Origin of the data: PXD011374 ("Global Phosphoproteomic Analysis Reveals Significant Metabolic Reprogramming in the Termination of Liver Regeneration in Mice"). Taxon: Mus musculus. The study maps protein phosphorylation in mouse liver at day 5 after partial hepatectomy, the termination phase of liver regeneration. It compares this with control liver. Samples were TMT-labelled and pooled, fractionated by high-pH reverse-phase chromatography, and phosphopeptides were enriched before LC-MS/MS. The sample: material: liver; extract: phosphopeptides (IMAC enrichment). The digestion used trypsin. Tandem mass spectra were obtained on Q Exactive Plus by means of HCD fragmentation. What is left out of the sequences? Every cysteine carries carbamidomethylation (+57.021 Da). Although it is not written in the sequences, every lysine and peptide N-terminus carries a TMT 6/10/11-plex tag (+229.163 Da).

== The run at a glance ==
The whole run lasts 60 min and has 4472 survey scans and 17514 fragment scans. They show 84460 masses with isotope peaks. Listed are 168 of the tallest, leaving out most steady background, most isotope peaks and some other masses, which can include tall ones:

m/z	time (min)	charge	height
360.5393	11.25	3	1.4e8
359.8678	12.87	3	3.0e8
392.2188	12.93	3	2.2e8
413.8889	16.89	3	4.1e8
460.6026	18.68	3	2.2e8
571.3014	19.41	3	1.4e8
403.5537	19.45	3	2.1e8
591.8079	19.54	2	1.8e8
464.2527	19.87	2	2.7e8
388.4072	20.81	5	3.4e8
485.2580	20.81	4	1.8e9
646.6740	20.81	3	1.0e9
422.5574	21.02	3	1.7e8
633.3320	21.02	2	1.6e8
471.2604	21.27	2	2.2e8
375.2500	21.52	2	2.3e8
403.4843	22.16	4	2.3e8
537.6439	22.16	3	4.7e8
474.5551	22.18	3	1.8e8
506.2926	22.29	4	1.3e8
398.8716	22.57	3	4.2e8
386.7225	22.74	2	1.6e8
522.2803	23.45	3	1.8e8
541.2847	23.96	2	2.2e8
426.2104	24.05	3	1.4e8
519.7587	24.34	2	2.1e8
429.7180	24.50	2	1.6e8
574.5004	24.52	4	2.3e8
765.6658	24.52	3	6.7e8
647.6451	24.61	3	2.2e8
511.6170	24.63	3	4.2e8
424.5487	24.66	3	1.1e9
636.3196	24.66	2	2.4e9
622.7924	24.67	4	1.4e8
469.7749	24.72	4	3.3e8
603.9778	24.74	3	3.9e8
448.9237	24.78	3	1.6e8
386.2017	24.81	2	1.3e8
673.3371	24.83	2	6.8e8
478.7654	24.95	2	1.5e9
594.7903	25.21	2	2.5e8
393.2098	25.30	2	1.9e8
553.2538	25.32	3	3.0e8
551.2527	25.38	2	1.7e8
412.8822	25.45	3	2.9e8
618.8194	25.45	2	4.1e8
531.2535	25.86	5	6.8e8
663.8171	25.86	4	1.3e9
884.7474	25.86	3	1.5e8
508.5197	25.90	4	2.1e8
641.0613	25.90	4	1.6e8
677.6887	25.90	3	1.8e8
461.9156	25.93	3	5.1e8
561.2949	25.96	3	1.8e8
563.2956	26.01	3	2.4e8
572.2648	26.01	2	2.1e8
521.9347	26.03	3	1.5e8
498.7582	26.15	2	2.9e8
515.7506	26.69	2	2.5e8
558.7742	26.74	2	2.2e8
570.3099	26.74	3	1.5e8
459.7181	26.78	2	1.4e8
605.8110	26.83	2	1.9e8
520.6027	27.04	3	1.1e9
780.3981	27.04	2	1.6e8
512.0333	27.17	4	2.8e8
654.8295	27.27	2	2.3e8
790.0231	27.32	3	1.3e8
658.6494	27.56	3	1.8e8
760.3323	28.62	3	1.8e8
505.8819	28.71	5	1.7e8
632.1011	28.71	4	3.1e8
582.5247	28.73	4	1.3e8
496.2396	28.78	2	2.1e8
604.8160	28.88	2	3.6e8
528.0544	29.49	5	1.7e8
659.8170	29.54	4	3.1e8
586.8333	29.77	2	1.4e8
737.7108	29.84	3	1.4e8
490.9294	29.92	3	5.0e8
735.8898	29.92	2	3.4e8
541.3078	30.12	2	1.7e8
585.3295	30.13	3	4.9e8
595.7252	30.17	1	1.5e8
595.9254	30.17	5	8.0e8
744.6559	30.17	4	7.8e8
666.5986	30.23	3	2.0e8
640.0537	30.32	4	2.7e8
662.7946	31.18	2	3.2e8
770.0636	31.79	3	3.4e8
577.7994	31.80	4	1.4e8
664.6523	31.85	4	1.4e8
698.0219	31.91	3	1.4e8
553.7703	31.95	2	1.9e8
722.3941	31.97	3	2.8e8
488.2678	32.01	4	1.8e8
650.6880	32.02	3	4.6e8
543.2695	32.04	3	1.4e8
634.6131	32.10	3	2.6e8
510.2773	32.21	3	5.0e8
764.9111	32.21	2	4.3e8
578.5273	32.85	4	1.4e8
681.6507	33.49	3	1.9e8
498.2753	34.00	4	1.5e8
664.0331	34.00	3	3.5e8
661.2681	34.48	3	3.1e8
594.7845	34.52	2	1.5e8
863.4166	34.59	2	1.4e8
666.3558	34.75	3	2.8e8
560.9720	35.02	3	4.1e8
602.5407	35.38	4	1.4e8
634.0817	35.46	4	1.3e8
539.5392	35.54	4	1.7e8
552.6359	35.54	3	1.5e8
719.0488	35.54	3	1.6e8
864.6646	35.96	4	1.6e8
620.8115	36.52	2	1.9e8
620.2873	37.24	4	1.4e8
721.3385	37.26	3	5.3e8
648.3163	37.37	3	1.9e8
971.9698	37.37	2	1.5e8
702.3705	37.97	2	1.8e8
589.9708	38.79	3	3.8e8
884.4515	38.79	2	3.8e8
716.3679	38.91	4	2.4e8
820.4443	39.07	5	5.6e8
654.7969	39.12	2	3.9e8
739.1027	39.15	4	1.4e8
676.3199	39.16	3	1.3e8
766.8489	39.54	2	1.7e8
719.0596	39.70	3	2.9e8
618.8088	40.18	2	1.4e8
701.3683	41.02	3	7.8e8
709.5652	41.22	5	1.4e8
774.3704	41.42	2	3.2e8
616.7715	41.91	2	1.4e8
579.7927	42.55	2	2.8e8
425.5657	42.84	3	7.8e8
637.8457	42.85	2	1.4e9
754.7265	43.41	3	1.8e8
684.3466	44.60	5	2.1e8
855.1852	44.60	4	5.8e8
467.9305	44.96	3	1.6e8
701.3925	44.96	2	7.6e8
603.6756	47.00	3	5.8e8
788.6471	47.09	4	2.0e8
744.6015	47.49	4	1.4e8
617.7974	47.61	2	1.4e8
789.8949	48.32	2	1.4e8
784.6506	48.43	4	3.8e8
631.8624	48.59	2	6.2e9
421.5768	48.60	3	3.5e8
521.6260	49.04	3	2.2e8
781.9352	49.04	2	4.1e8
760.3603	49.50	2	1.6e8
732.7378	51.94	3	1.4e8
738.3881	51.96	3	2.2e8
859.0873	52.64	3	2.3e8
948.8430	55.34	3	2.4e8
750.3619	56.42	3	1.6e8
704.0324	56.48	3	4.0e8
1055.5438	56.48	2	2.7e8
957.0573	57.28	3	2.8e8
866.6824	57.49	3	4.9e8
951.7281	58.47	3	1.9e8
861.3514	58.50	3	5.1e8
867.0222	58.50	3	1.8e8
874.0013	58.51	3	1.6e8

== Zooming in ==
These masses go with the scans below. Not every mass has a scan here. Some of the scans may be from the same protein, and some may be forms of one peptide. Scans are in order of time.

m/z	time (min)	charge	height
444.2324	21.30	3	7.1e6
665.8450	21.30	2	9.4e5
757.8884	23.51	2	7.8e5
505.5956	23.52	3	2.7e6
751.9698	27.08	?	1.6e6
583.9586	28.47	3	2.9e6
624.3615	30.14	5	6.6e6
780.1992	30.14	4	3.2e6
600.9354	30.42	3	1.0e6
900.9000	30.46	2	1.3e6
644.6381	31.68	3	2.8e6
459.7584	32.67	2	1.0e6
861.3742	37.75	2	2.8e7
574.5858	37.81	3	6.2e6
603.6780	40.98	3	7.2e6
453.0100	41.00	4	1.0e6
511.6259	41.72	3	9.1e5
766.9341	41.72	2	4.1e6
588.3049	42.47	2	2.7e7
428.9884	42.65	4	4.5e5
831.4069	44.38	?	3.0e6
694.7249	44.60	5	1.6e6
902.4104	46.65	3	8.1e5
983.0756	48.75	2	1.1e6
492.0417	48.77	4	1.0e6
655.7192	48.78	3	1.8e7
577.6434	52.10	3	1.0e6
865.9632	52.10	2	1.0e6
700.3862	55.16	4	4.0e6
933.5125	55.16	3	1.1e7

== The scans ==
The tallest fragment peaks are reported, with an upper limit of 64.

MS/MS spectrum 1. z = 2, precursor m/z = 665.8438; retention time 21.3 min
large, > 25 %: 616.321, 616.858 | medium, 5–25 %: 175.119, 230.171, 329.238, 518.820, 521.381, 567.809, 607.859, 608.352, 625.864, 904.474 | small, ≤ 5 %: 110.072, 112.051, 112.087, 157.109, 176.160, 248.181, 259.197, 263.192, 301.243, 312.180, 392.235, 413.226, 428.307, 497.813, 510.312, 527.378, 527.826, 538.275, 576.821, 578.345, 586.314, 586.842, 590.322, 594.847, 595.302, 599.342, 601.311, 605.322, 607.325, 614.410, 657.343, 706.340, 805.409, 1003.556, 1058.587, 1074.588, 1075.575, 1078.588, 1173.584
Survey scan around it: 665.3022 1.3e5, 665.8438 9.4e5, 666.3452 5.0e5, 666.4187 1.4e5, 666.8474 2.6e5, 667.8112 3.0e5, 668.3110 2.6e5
Interpreted peaks: 175.119 (y(1) +R), 312.180 (y(2) +H), 413.226 (y(3) +T), 329.238 (b(1) +V), 428.307 (b(2) +V), 527.378 (b(3) +V), 614.410 (b(4) +S), 157.109 (y(1)-18), 706.340 (y(6)-98), 805.409 (y(7)-98), 904.474 (y(8)-98), 1058.587 (b(8)-98), 301.243 (a(1)), 616.858 (parent-98^2), 657.343 (parent-17^2), 110.072 (immonium H), 112.087 (immonium R-17), 230.171 (cleaved tag)
Top candidate: VVVSHS(ph)THR
Confidence in the match: probable
Lower-ranked matches: nothing close
From: Eukaryotic translation initiation factor 3 subunit M (Eif3m, Q99JX4)

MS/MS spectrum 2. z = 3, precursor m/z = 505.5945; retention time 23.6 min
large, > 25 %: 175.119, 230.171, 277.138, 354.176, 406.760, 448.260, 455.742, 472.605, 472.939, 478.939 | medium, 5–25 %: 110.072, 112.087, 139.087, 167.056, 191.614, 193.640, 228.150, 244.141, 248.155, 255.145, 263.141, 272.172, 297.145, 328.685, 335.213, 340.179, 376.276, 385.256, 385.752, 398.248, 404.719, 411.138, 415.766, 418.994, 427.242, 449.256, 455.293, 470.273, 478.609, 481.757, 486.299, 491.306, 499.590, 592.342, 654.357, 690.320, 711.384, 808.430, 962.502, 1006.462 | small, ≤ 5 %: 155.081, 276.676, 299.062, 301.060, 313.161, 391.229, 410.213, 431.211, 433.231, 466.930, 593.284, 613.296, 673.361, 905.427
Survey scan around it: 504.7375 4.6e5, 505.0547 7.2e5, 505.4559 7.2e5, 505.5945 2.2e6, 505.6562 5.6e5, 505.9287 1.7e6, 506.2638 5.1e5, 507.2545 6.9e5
Interpreted peaks: 175.119 (y(1) +R), 272.172 (y(2) +P), 470.273 (y(4) +PT), 654.357 (y(6) +PS), 711.384 (y(7) +G), 808.430 (y(8) +P), 404.719 (y(8)^2), 433.231 (y(9)^2 +G), 962.502 (y(10) +P), 481.757 (y(10)^2), 193.640 (b(1)^2 +R), 277.138 (b(2)^2 +S(ph)), 354.176 (b(4)^2 +PG), 431.211 (b(6)^2 +PG), 255.145 (y(2)-17), 455.293 (b(2)-98), 228.150 (b(2)-98^2), 276.676 (b(3)-98^2), 690.320 (b(4)-17), 613.296 (b(10)-18^2), 472.939 (parent-98^3), 499.590 (parent-18^3), 112.087 (immonium R-17), 230.171 (cleaved tag)
Top candidate: RS(ph)PGPGPSPTPR
Confidence in the match: secure
Lower-ranked matches: nothing close
From: Calmodulin-regulated spectrin-associated protein 3 (Camsap3, Q80VC9)

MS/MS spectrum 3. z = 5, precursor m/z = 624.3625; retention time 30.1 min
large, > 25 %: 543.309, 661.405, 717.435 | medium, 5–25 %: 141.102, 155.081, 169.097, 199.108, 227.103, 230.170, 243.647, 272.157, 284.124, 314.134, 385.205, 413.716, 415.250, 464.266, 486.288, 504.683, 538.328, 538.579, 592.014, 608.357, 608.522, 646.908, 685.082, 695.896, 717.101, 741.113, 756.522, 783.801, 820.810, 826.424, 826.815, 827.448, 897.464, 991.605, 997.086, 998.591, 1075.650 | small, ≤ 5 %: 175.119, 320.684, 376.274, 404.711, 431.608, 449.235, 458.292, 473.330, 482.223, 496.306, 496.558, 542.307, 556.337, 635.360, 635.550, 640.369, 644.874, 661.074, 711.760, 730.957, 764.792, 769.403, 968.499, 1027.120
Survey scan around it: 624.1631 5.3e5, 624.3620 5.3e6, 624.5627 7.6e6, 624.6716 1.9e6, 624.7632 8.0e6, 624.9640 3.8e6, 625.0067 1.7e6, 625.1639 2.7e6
Interpreted peaks: 175.119 (y(1) +R), 756.522 (y(7)^2), 504.683 (y(7)^3), 991.605 (y(11)^2), 661.405 (y(11)^3), 1027.120 (y(12)^2 +A), 685.082 (y(12)^3), 1075.650 (y(13)^2 +P), 717.435 (y(13)^3), 741.113 (y(14)^3 +A), 764.792 (y(15)^3 +A), 783.801 (y(16)^3 +G), 826.815 (y(17)^3 +E), 415.250 (b(2) +GQ), 486.288 (b(3) +A), 543.309 (b(4) +G), 769.403 (b(6) +PE), 826.424 (b(7) +G), 897.464 (b(8) +A), 968.499 (b(9) +A), 458.292 (a(3)), 141.102 (internal AP-28), 155.081 (internal GP), 169.097 (internal AP), 199.108 (internal PE-28), 227.103 (internal PE), 284.124 (internal GPE), 230.170 (cleaved tag)
Top candidate: GQAGPEGAAPAPEEDKKPKPAR
Confidence in the match: secure
Lower-ranked matches: nothing close
From: Hypoxia up-regulated protein 1 (Hyou1, Q9JKR6)

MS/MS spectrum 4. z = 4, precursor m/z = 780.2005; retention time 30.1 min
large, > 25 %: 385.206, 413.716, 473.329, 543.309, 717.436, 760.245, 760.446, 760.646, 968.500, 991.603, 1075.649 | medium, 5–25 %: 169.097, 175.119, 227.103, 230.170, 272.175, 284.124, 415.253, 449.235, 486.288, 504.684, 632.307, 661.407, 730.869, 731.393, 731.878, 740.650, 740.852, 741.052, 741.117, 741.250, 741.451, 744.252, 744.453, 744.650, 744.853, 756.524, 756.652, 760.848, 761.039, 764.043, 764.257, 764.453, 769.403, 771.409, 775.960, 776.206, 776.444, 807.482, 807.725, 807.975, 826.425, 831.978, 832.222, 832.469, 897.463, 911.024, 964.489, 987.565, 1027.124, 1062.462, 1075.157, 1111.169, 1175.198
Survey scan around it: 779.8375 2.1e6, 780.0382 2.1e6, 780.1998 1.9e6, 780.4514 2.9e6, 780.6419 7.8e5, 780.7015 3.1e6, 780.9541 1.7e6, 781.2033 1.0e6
Same neutral mass as scan 3, in a different charge state and at about the same time. Shared peaks include scan 3's y(7)^2, y(7)^3, y(11)^2, y(11)^3, y(12)^2, y(13)^2, y(13)^3 and y(14)^3.
Interpreted peaks: 175.119 (y(1) +R), 756.524 (y(7)^2), 504.684 (y(7)^3), 991.603 (y(11)^2), 661.407 (y(11)^3), 1027.124 (y(12)^2 +A), 1075.649 (y(13)^2 +P), 717.436 (y(13)^3), 1111.169 (y(14)^2 +A), 741.117 (y(14)^3), 1175.198 (y(16)^2 +GA), 415.253 (b(2) +GQ), 486.288 (b(3) +A), 543.309 (b(4) +G), 769.403 (b(6) +PE), 826.425 (b(7) +G), 897.463 (b(8) +A), 968.500 (b(9) +A), 169.097 (internal AP), 227.103 (internal PE), 284.124 (internal GPE), 230.170 (cleaved tag), 741.451 (y(14)^3+i)
Top candidate: GQAGPEGAAPAPEEDKKPKPAR
Confidence in the match: secure
Lower-ranked matches: nothing close
From: Hypoxia up-regulated protein 1 (Hyou1, Q9JKR6)

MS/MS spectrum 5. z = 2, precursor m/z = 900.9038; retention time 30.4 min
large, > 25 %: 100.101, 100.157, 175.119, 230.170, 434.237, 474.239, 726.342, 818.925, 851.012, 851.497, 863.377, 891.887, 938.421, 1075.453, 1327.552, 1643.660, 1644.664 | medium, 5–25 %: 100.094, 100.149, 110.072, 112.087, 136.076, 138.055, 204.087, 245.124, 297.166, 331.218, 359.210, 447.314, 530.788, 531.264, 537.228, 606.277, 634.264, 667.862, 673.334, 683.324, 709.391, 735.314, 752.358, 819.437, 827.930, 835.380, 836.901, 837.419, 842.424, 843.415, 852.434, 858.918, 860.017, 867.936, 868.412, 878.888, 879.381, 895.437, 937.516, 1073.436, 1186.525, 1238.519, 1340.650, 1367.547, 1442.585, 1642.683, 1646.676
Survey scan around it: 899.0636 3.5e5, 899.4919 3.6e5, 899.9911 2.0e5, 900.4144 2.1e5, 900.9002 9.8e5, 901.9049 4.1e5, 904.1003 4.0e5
Interpreted peaks: 175.119 (y(1) +R), 434.237 (y(4) +ATS), 726.342 (y(6) +YE), 938.421 (y(8) +PD), 1327.552 (y(11) +CTQ), 1442.585 (y(12) +D), 359.210 (b(1) +E), 474.239 (b(2) +D), 634.264 (b(3) +C), 735.314 (b(4) +T), 863.377 (b(5) +Q), 1075.453 (b(7) +PD), 1238.519 (b(8) +Y), 1367.547 (b(9) +E), 245.124 (y(2)-17), 331.218 (a(1)), 606.277 (a(3)), 835.380 (a(5)), 891.887 (parent-18^2), 112.087 (immonium R-17), 136.076 (immonium Y), 230.170 (cleaved tag)
Top candidate: EDCTQPDYEATSR
Confidence in the match: secure
Lower-ranked matches: nothing close
From: Hydroxyproline dehydrogenase (Prodh2, Q8VCZ9)

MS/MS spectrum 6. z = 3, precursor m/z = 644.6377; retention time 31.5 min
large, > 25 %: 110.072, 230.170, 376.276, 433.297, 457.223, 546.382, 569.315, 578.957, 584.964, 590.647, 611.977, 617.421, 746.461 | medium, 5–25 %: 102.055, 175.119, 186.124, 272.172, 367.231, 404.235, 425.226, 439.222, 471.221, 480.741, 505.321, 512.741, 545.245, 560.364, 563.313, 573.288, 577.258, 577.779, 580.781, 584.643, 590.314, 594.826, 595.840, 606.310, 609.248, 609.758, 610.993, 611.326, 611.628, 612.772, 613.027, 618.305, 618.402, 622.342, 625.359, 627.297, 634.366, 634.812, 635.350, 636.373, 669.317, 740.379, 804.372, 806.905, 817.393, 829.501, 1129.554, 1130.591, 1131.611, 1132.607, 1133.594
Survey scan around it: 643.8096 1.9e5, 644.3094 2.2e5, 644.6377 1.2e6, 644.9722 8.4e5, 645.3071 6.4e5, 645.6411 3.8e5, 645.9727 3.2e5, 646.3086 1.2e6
Interpreted peaks: 376.276 (y(1) +K), 433.297 (y(2) +G), 546.382 (y(3) +L), 617.421 (y(4) +A), 746.461 (y(5) +E), 404.235 (b(2) +SS), 829.501 (y(6)-64), 804.372 (b(6)-98), 471.221 (b(7)-98^2), 611.977 (parent-98^3), 102.055 (immonium E), 110.072 (immonium H), 230.170 (cleaved tag)
Top candidate: SSPSM(ox)S(ph)HM(ox)EALGK
Confidence in the match: uncertain
Lower-ranked matches: SSPS(ph)M(ox)SHM(ox)EALGK - uncertain; SS(ph)PSM(ox)SHM(ox)EALGK - outside chance
Positional isomers that this scan does not fully resolve.
From: Calmodulin-regulated spectrin-associated protein 3 (Camsap3, Q80VC9)

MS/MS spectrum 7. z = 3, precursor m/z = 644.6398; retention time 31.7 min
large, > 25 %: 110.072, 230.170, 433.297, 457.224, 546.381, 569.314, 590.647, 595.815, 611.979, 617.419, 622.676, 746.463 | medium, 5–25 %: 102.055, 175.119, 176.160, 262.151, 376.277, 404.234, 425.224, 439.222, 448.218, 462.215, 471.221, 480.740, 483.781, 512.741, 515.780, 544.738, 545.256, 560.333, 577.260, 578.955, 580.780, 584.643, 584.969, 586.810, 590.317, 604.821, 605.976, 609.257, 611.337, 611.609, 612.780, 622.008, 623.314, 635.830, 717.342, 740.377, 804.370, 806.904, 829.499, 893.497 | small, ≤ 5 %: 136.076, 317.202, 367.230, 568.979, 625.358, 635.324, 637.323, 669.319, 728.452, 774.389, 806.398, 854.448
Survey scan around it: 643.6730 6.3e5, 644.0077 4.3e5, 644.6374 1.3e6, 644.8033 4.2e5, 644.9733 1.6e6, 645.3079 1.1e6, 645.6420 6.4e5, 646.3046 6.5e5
Interpreted peaks: 376.277 (y(1) +K), 433.297 (y(2) +G), 546.381 (y(3) +L), 617.419 (y(4) +A), 746.463 (y(5) +E), 893.497 (y(6) +M(ox)), 515.780 (y(7)^2 +H), 317.202 (b(1) +S), 404.234 (b(2) +S), 728.452 (y(5)-18), 829.499 (y(6)-64), 483.781 (y(7)-64^2), 717.342 (b(5)-98), 804.370 (b(6)-98), 471.221 (b(7)-98^2), 544.738 (b(8)-98^2), 609.257 (b(9)-98^2), 611.979 (parent-98^3), 102.055 (immonium E), 110.072 (immonium H), 230.170 (cleaved tag)
Top candidate: SSPS(ph)M(ox)SHM(ox)EALGK
Confidence in the match: uncertain
Lower-ranked matches: SSPSM(ox)S(ph)HM(ox)EALGK - outside chance; SS(ph)PSM(ox)SHM(ox)EALGK - outside chance
Positional isomers that this scan does not fully resolve.
From: Calmodulin-regulated spectrin-associated protein 3 (Camsap3, Q80VC9)

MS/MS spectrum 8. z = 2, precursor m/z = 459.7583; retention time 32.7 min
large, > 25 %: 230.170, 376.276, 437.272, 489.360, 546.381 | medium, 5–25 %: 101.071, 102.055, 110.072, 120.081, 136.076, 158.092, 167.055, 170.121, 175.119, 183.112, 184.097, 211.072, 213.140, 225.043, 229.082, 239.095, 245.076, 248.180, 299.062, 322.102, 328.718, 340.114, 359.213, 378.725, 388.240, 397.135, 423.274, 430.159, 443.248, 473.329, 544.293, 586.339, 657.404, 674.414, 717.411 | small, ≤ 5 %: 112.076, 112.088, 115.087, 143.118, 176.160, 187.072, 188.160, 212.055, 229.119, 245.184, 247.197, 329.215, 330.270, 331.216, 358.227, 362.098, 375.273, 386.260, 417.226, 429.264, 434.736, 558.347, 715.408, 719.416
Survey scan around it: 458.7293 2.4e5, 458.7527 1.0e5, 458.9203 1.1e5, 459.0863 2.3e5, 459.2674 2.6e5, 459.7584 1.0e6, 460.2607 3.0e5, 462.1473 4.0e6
Interpreted peaks: -
Top candidate: none found

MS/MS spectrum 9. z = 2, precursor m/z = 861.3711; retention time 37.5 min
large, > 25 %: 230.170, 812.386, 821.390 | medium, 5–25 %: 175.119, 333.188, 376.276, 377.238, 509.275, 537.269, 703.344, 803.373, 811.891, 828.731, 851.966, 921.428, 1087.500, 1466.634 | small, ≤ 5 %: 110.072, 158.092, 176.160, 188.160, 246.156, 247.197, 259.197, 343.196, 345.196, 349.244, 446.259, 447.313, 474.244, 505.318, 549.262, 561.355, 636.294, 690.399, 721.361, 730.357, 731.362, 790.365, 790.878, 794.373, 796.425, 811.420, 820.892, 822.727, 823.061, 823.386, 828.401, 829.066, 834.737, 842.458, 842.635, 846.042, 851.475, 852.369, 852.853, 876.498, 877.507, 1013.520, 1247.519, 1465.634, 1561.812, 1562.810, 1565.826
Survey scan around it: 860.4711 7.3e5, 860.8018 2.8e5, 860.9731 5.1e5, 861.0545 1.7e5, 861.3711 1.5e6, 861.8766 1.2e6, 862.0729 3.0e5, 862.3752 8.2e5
Interpreted peaks: 175.119 (y(1) +R), 333.188 (y(3) +GT), 549.262 (y(5) +SE), 636.294 (y(6) +S), 921.428 (y(9) +PST), 377.238 (b(1) +F), 537.269 (b(2) +C), 158.092 (y(1)-17), 1087.500 (y(11)-98), 703.344 (b(4)-98), 349.244 (a(1)), 509.275 (a(2)), 812.386 (parent-98^2), 852.369 (parent-18^2), 852.853 (parent-17^2), 230.170 (cleaved tag)
Top candidate: FCPS(ph)PSTSSEGTR
Confidence in the match: secure
Lower-ranked matches: nothing close
From: Deoxycytidine kinase (Dck, P43346)

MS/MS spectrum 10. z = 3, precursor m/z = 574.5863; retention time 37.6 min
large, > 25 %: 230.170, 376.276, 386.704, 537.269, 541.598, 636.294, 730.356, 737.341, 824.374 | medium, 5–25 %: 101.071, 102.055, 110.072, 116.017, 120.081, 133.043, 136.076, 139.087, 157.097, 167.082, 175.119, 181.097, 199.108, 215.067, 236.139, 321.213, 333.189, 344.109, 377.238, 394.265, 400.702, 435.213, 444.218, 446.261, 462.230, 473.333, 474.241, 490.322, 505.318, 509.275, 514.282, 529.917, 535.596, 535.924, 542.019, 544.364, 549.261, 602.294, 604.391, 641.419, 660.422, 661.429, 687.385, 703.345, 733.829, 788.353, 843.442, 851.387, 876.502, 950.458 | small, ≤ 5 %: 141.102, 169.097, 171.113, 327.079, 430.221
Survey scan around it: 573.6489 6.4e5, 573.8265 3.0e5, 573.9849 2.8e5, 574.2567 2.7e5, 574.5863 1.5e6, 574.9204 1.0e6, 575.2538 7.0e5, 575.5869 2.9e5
The same neutral mass as scan 9, in a different charge state and at about the same time. The peaks in common include scan 9's b(1), b(2), y(1), y(3), y(5) and y(6).
Interpreted peaks: 175.119 (y(1) +R), 333.189 (y(3) +GT), 462.230 (y(4) +E), 549.261 (y(5) +S), 636.294 (y(6) +S), 737.341 (y(7) +T), 824.374 (y(8) +S), 377.238 (b(1) +F), 537.269 (b(2) +C), 444.218 (y(4)-18), 703.345 (b(4)-98), 509.275 (a(2)), 102.055 (immonium E), 120.081 (immonium F), 133.043 (immonium C(cam)), 230.170 (cleaved tag)
Top candidate: FCPS(ph)PSTSSEGTR
Confidence in the match: secure
Lower-ranked matches: nothing close
From: Deoxycytidine kinase (Dck, P43346)
Probable co-eluting peptide: DEQQINSAVEK, 3+, precursor 573.65. Ions: 376.276 (y(1)), 474.241 (b(2)), 505.318 (y(2)), 602.294 (b(3)), 730.356 (b(4)), 843.442 (b(5)), 876.502 (y(6))

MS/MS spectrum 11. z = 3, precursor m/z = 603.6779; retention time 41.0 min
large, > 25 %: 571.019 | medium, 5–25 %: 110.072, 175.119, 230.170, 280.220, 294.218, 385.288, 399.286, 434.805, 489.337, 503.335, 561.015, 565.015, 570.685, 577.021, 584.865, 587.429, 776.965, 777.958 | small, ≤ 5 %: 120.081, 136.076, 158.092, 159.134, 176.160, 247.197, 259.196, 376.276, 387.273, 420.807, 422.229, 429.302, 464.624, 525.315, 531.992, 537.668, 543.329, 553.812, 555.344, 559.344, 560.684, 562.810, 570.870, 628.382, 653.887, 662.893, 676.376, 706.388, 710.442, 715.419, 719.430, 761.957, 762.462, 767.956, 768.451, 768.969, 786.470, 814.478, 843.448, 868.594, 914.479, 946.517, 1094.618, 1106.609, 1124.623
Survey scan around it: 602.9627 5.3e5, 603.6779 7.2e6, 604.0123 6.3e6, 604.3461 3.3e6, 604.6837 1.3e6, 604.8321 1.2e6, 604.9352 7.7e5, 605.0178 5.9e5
Interpreted peaks: 175.119 (y(1) +R), 387.273 (y(3) +LV), 587.429 (b(1) +K), 294.218 (b(1)^2), 399.286 (b(3)^2 +PL), 868.594 (b(4) +A), 434.805 (b(4)^2), 503.335 (b(5)^2 +H), 584.865 (b(6)^2 +Y), 628.382 (b(7)^2 +S), 158.092 (y(1)-17), 543.329 (y(5)-98), 706.388 (y(6)-98), 843.448 (y(7)-98), 422.229 (y(7)-98^2), 914.479 (y(8)-98), 1124.623 (y(10)-98), 562.810 (y(10)-98^2), 662.893 (b(8)-98^2), 719.430 (b(9)-98^2), 768.969 (b(10)-98^2), 571.019 (parent-98^3), 110.072 (immonium H), 136.076 (immonium Y), 230.170 (cleaved tag)
Top candidate: KPLAHYSS(ph)LVR
Confidence in the match: probable
Lower-ranked matches: KPLAHYS(ph)SLVR - outside chance
Positional isomers that this scan does not fully resolve.
From: Next to BRCA1 gene 1 protein (Nbr1, P97432)

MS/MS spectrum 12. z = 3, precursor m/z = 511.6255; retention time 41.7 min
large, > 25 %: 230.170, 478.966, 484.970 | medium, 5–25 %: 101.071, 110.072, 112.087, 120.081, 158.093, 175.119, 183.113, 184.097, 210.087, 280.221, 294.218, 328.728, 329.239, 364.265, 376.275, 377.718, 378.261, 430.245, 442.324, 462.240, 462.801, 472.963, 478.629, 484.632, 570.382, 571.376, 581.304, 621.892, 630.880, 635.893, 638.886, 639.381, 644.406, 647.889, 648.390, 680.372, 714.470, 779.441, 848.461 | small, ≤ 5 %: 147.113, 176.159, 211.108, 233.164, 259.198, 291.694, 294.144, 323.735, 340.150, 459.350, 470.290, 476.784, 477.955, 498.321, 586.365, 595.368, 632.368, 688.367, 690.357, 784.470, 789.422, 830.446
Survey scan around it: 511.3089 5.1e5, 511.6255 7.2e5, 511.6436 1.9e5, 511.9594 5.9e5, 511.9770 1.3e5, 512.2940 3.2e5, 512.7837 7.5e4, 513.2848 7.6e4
Interpreted peaks: 175.119 (y(1) +R), 581.304 (y(5)), 680.372 (y(6) +V), 779.441 (y(7) +V), 294.218 (b(1)^2 +K), 377.718 (b(2)^2 +S(ph)), 476.784 (b(4)^2 +VV), 158.093 (y(1)-17), 848.461 (y(8)-98), 328.728 (b(2)-98^2), 378.261 (b(3)-98^2), 595.368 (b(7)-98^2), 478.966 (parent-98^3), 112.087 (immonium R-17), 120.081 (immonium F), 230.170 (cleaved tag)
Top candidate: KS(ph)VVFTSAR
Confidence in the match: secure
Lower-ranked matches: nothing close
From: Carbonic anhydrase 14 (Ca14, Q9WVT6)

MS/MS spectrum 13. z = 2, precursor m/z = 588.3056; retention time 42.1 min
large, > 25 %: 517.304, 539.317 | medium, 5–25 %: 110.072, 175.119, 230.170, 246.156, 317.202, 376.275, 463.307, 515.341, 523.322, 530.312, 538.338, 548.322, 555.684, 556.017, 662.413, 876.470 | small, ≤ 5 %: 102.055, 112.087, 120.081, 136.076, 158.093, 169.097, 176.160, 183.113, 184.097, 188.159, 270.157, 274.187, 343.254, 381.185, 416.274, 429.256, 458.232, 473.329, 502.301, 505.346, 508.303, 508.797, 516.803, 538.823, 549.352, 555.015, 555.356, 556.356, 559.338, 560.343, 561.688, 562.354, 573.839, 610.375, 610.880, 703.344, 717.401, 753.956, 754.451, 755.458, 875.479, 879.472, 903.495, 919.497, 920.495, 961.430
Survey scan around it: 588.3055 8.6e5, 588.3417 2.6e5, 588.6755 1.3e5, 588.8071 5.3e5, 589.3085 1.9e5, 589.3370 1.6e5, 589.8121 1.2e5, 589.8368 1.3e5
Interpreted peaks: 175.119 (y(1) +R), 246.156 (y(2) +A), 317.202 (b(1) +S), 416.274 (b(2) +V), 515.341 (b(3) +V), 662.413 (b(4) +F), 158.093 (y(1)-17), 539.317 (parent-98^2), 112.087 (immonium R-17), 120.081 (immonium F), 230.170 (cleaved tag)
Top candidate: SVVFT(ph)SAR
Confidence in the match: probable
Lower-ranked matches: SVVFTS(ph)AR - outside chance
Positional isomers that this scan does not fully resolve.
From: Carbonic anhydrase 14 (Ca14, Q9WVT6)

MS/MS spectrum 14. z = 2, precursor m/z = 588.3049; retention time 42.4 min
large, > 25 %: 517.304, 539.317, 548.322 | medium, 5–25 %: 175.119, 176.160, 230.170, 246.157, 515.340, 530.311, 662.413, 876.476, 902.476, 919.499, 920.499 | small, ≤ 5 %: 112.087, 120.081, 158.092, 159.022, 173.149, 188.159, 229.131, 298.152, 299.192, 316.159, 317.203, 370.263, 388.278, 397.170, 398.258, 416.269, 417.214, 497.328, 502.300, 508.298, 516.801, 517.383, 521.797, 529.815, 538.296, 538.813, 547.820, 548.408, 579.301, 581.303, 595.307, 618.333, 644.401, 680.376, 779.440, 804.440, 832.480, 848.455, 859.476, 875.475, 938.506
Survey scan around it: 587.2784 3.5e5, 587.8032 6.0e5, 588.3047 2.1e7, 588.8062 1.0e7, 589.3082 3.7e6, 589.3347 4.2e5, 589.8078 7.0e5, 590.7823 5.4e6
Against scan 12, the neutral mass is about 357.26 Da lighter. Recurring here: scan 12's y(1), y(5), y(6) and y(7).
Interpreted peaks: 175.119 (y(1) +R), 246.157 (y(2) +A), 581.303 (y(5) +FTS), 680.376 (y(6) +V), 779.440 (y(7) +V), 397.170 (b(1) +S(ph)), 595.307 (b(3) +VV), 158.092 (y(1)-17), 229.131 (y(2)-17), 316.159 (y(3)-17), 417.214 (y(4)-17), 398.258 (b(2)-98), 497.328 (b(3)-98), 644.401 (b(4)-98), 832.480 (b(6)-98), 539.317 (parent-98^2), 579.301 (parent-18^2), 112.087 (immonium R-17), 120.081 (immonium F), 230.170 (cleaved tag)
Top candidate: S(ph)VVFTSAR
Confidence in the match: secure
Lower-ranked matches: nothing close
From: Carbonic anhydrase 14 (Ca14, Q9WVT6)

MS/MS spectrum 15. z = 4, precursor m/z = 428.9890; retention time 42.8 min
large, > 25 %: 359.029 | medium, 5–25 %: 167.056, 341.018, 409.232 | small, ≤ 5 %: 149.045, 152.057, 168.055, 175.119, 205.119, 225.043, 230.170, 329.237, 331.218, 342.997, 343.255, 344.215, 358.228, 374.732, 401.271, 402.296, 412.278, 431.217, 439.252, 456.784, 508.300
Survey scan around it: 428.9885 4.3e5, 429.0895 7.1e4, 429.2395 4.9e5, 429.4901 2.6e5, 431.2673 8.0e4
Interpreted peaks: 175.119 (y(1) +R), 409.232 (y(3) +PH), 205.119 (y(3)^2), 508.300 (y(4) +V), 331.218 (b(1) +T), 412.278 (b(2)-18), 402.296 (a(2)), 230.170 (cleaved tag)
Top candidate: TVPST(ph)PTLVVPHR
Confidence in the match: uncertain
Lower-ranked matches: TVPS(ph)TPTLVVPHR - outside chance; TVPSTPT(ph)LVVPHR - outside chance
Positional isomers that this scan does not fully resolve.
From: Nucleoprotein TPR (Tpr, F6ZDS4)

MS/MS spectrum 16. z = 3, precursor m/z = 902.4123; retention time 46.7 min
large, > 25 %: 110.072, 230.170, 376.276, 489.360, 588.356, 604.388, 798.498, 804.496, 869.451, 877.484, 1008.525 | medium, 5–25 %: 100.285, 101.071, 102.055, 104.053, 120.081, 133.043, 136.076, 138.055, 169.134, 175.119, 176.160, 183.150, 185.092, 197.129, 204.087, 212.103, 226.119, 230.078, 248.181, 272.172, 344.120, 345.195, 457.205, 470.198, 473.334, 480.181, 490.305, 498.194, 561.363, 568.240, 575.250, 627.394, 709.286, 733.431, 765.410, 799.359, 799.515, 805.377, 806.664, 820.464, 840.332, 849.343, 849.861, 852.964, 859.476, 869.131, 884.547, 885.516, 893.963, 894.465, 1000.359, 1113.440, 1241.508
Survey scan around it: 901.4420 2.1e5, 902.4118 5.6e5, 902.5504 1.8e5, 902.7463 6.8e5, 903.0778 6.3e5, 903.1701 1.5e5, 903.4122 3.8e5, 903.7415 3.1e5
Interpreted peaks: -
Top candidate: no reliable match

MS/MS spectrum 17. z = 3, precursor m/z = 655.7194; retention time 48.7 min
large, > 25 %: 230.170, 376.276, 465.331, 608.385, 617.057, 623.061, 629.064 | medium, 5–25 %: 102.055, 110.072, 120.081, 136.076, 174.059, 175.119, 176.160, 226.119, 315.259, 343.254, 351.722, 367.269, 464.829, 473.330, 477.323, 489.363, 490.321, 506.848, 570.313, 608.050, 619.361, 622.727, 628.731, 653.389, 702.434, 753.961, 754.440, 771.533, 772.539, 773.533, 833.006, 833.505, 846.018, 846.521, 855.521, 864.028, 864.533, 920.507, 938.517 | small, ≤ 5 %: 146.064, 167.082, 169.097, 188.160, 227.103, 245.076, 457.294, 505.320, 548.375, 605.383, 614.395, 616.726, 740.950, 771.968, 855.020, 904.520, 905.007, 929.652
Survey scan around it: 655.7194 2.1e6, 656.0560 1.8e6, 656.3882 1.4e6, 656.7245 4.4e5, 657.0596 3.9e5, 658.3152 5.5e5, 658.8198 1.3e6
Interpreted peaks: 376.276 (y(1) +K), 367.269 (y(2)^2 +K), 929.652 (y(4) +PV), 465.331 (y(4)^2), 343.254 (b(1) +I), 490.321 (b(2) +F), 653.389 (b(3) +Y), 754.440 (b(4) +T), 506.848 (y(5)-98^2), 938.517 (b(6)-98), 315.259 (a(1)), 623.061 (parent-98^3), 120.081 (immonium F), 136.076 (immonium Y), 230.170 (cleaved tag)
Top candidate: IFYTTT(ph)PVKK
Confidence in the match: probable
Lower-ranked matches: IFYTT(ph)TPVKK - outside chance
Positional isomers that this scan does not fully resolve.
From: Endoribonuclease LACTB2 (Lactb2, Q99KR3)

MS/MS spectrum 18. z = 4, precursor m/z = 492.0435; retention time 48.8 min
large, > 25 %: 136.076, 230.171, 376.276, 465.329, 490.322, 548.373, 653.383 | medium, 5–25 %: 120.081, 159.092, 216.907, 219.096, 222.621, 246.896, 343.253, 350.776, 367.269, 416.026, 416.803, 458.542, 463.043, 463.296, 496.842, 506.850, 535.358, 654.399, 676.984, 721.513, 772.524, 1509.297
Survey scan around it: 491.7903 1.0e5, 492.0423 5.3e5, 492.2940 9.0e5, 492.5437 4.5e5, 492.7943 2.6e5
The same neutral mass as scan 17, in a different charge state and at about the same time. Shared peaks include that scan's b(1), b(2), b(3), y(1), y(2)^2 and y(4)^2.
Interpreted peaks: 376.276 (y(1) +K), 367.269 (y(2)^2 +K), 416.803 (y(3)^2 +V), 465.329 (y(4)^2 +P), 343.253 (b(1) +I), 490.322 (b(2) +F), 653.383 (b(3) +Y), 506.850 (y(5)-98^2), 120.081 (immonium F), 136.076 (immonium Y), 230.171 (cleaved tag)
Top candidate: IFYTTT(ph)PVKK
Confidence in the match: probable
Lower-ranked matches: nothing close
From: Endoribonuclease LACTB2 (Lactb2, Q99KR3)

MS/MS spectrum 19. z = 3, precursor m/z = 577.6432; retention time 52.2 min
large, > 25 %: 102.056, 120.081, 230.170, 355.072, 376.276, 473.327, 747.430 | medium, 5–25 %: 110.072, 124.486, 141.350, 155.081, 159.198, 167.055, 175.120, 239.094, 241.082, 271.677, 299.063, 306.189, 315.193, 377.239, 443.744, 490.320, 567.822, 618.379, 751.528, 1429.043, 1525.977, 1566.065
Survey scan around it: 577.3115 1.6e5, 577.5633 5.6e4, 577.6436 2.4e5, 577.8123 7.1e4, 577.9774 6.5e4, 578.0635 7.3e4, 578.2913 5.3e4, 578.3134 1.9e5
Interpreted peaks: 376.276 (y(1) +K), 473.327 (y(2) +P), 377.239 (b(1) +F), 490.320 (b(2) +I), 618.379 (b(3) +Q), 747.430 (b(4) +E), 271.677 (y(3)-98^2), 315.193 (y(4)-98^2), 102.056 (immonium E), 120.081 (immonium F), 230.170 (cleaved tag)
Top candidate: FIQELSGSS(ph)PK
Confidence in the match: probable
Lower-ranked matches: nothing close
From: Activator protein 4 (Tfap4, Q9JIZ5)

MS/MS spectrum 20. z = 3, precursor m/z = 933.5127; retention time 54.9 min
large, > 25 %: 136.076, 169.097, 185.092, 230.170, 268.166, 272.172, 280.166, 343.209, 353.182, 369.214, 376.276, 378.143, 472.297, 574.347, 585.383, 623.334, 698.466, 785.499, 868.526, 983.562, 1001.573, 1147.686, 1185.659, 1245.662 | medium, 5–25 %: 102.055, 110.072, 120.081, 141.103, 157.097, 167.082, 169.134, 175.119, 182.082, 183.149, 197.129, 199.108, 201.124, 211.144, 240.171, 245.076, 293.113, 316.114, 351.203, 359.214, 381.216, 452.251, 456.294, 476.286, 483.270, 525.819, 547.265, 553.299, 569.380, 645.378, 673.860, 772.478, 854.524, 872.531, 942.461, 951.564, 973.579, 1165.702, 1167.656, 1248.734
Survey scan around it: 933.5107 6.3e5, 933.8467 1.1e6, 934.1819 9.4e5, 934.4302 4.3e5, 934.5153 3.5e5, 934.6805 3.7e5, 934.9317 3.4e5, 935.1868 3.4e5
Interpreted peaks: 175.119 (y(1) +R), 272.172 (y(2) +P), 343.209 (y(3) +A), 456.294 (y(4) +I), 569.380 (y(5) +L), 868.526 (y(8) +PTT), 1245.662 (y(11) +PVT(ph)), 623.334 (y(11)^2), 673.860 (y(12)^2 +T), 359.214 (b(1) +E), 472.297 (b(2) +L), 585.383 (b(3) +I), 698.466 (b(4) +L), 785.499 (b(5) +S), 872.531 (b(6) +S), 1001.573 (b(7) +E), 1185.659 (b(9) +PS), 951.564 (y(9)-98), 476.286 (y(9)-98^2), 525.819 (y(10)-98^2), 1147.686 (y(11)-98), 574.347 (y(11)-98^2), 1248.734 (y(12)-98), 854.524 (b(6)-18), 983.562 (b(7)-18), 1167.656 (b(9)-18), 973.579 (a(7)), 141.103 (internal PA-28), 157.097 (internal PS-28), 167.082 (internal PS-18), 169.097 (internal PA), 169.134 (internal PV-28), 185.092 (internal PS), 197.129 (internal PV), 199.108 (internal TP), 201.124 (internal LS), 268.166 (internal PAV), 353.182 (internal PSPA), 369.214 (internal PAVT), 378.143 (internal PVT(ph)), 452.251 (internal PSPAV), 553.299 (internal PSPAVT), 102.055 (immonium E), 230.170 (cleaved tag)
Top candidate: ELILSSEPSPAVTPVT(ph)PTTLIAPR
Confidence in the match: secure
Lower-ranked matches: nothing close
From: Sorting nexin-2 (Snx2, Q9CWK8)

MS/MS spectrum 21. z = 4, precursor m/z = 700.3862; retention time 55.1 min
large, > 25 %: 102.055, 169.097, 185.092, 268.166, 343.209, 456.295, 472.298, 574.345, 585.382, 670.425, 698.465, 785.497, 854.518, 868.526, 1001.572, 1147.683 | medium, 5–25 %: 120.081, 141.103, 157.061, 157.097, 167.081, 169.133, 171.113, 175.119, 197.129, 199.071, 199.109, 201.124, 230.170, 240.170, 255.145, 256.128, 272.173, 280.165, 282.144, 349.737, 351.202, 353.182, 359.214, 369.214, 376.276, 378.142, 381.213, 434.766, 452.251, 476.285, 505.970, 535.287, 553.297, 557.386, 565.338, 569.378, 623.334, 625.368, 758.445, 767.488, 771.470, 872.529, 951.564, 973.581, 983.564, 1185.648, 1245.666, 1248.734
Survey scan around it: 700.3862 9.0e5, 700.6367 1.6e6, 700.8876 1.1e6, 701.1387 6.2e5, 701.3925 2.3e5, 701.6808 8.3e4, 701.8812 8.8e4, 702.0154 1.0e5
Same neutral mass as scan 20, at another charge and at about the same time. Recurring here: scan 20's y(1), y(2), y(3), y(4), y(5), y(8), y(11) and y(11)^2.
Interpreted peaks: 175.119 (y(1) +R), 272.173 (y(2) +P), 343.209 (y(3) +A), 456.295 (y(4) +I), 569.378 (y(5) +L), 670.425 (y(6) +T), 771.470 (y(7) +T), 868.526 (y(8) +P), 434.766 (y(8)^2), 1245.666 (y(11) +PVT(ph)), 623.334 (y(11)^2), 359.214 (b(1) +E), 472.298 (b(2) +L), 585.382 (b(3) +I), 698.465 (b(4) +L), 785.497 (b(5) +S), 872.529 (b(6) +S), 1001.572 (b(7) +E), 1185.648 (b(9) +PS), 255.145 (y(2)-17), 951.564 (y(9)-98), 476.285 (y(9)-98^2), 1147.683 (y(11)-98), 574.345 (y(11)-98^2), 1248.734 (y(12)-98), 758.445 (y(15)-98^2), 767.488 (b(5)-18), 854.518 (b(6)-18), 983.564 (b(7)-18), 557.386 (a(3)), 973.581 (a(7)), 141.103 (internal PA-28), 157.097 (internal PS-28), 167.081 (internal PS-18), 169.097 (internal PA), 169.133 (internal PV-28), 171.113 (internal AV), 185.092 (internal PS), 197.129 (internal PV), 199.109 (internal TP), 201.124 (internal LS), 256.128 (internal SPA), 268.166 (internal PAV), 282.144 (internal PSP), 353.182 (internal PSPA), 369.214 (internal PAVT), 378.142 (internal PVT(ph)), 452.251 (internal PSPAV), 553.297 (internal PSPAVT), 565.338 (internal PAVTPV), 102.055 (immonium E), 230.170 (cleaved tag)
Top candidate: ELILSSEPSPAVTPVT(ph)PTTLIAPR
Confidence in the match: secure
Lower-ranked matches: nothing close
From: Sorting nexin-2 (Snx2, Q9CWK8)

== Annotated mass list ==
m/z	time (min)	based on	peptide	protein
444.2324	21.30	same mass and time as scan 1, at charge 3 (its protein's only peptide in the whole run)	VVVSHS(ph)THR	Eif3m (rests on one peptide)
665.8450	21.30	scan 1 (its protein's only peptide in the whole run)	VVVSHS(ph)THR	Eif3m (rests on one peptide)
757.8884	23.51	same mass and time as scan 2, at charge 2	RS(ph)PGPGPSPTPR	Camsap3
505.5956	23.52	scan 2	RS(ph)PGPGPSPTPR	Camsap3
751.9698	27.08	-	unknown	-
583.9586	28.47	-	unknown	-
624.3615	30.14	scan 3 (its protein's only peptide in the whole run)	GQAGPEGAAPAPEEDKKPKPAR	Hyou1 (rests on one peptide)
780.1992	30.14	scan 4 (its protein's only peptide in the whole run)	GQAGPEGAAPAPEEDKKPKPAR	Hyou1 (rests on one peptide)
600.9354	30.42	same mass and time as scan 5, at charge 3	EDCTQPDYEATSR	Prodh2
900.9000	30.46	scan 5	EDCTQPDYEATSR	Prodh2
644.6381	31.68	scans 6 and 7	SSPS(ph)M(ox)SHM(ox)EALGK (site uncertain)	Camsap3
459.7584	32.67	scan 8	unknown	-
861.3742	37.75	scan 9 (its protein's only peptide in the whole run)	FCPS(ph)PSTSSEGTR	Dck (rests on one peptide)
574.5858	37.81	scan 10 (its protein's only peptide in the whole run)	FCPS(ph)PSTSSEGTR	Dck (rests on one peptide)
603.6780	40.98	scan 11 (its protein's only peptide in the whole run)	KPLAHYSS(ph)LVR (site uncertain)	Nbr1 (rests on one peptide)
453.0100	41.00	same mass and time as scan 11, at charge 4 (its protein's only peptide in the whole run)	KPLAHYSS(ph)LVR (site uncertain)	Nbr1 (rests on one peptide)
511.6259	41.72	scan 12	KS(ph)VVFTSAR	Ca14
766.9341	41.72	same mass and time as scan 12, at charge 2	KS(ph)VVFTSAR	Ca14
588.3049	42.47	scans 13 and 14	S(ph)VVFTSAR	Ca14
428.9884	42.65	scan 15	TVPST(ph)PTLVVPHR (site uncertain)	Tpr
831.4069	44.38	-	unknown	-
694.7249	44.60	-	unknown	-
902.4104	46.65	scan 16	unknown	-
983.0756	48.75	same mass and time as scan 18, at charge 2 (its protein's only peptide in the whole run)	IFYTTT(ph)PVKK	Lactb2 (rests on one peptide)
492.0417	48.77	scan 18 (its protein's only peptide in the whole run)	IFYTTT(ph)PVKK	Lactb2 (rests on one peptide)
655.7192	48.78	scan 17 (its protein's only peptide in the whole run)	IFYTTT(ph)PVKK (site uncertain)	Lactb2 (rests on one peptide)
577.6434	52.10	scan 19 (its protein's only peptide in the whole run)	FIQELSGSS(ph)PK	Tfap4 (rests on one peptide)
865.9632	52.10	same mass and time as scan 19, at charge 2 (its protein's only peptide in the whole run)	FIQELSGSS(ph)PK	Tfap4 (rests on one peptide)
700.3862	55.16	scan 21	ELILSSEPSPAVTPVT(ph)PTTLIAPR	Snx2
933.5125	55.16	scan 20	ELILSSEPSPAVTPVT(ph)PTTLIAPR	Snx2

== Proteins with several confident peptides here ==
- Scans 2, 6 and 7: 2 peptides of Calmodulin-regulated spectrin-associated protein 3 (Camsap3, Q80VC9). These scans cover residues 379-391 and 766-777 of its 1252 residues.
- Scans 12, 13 and 14: 2 peptides of Carbonic anhydrase 14 (Ca14, Q9WVT6). These scans cover residues 324-332 of its 337 residues.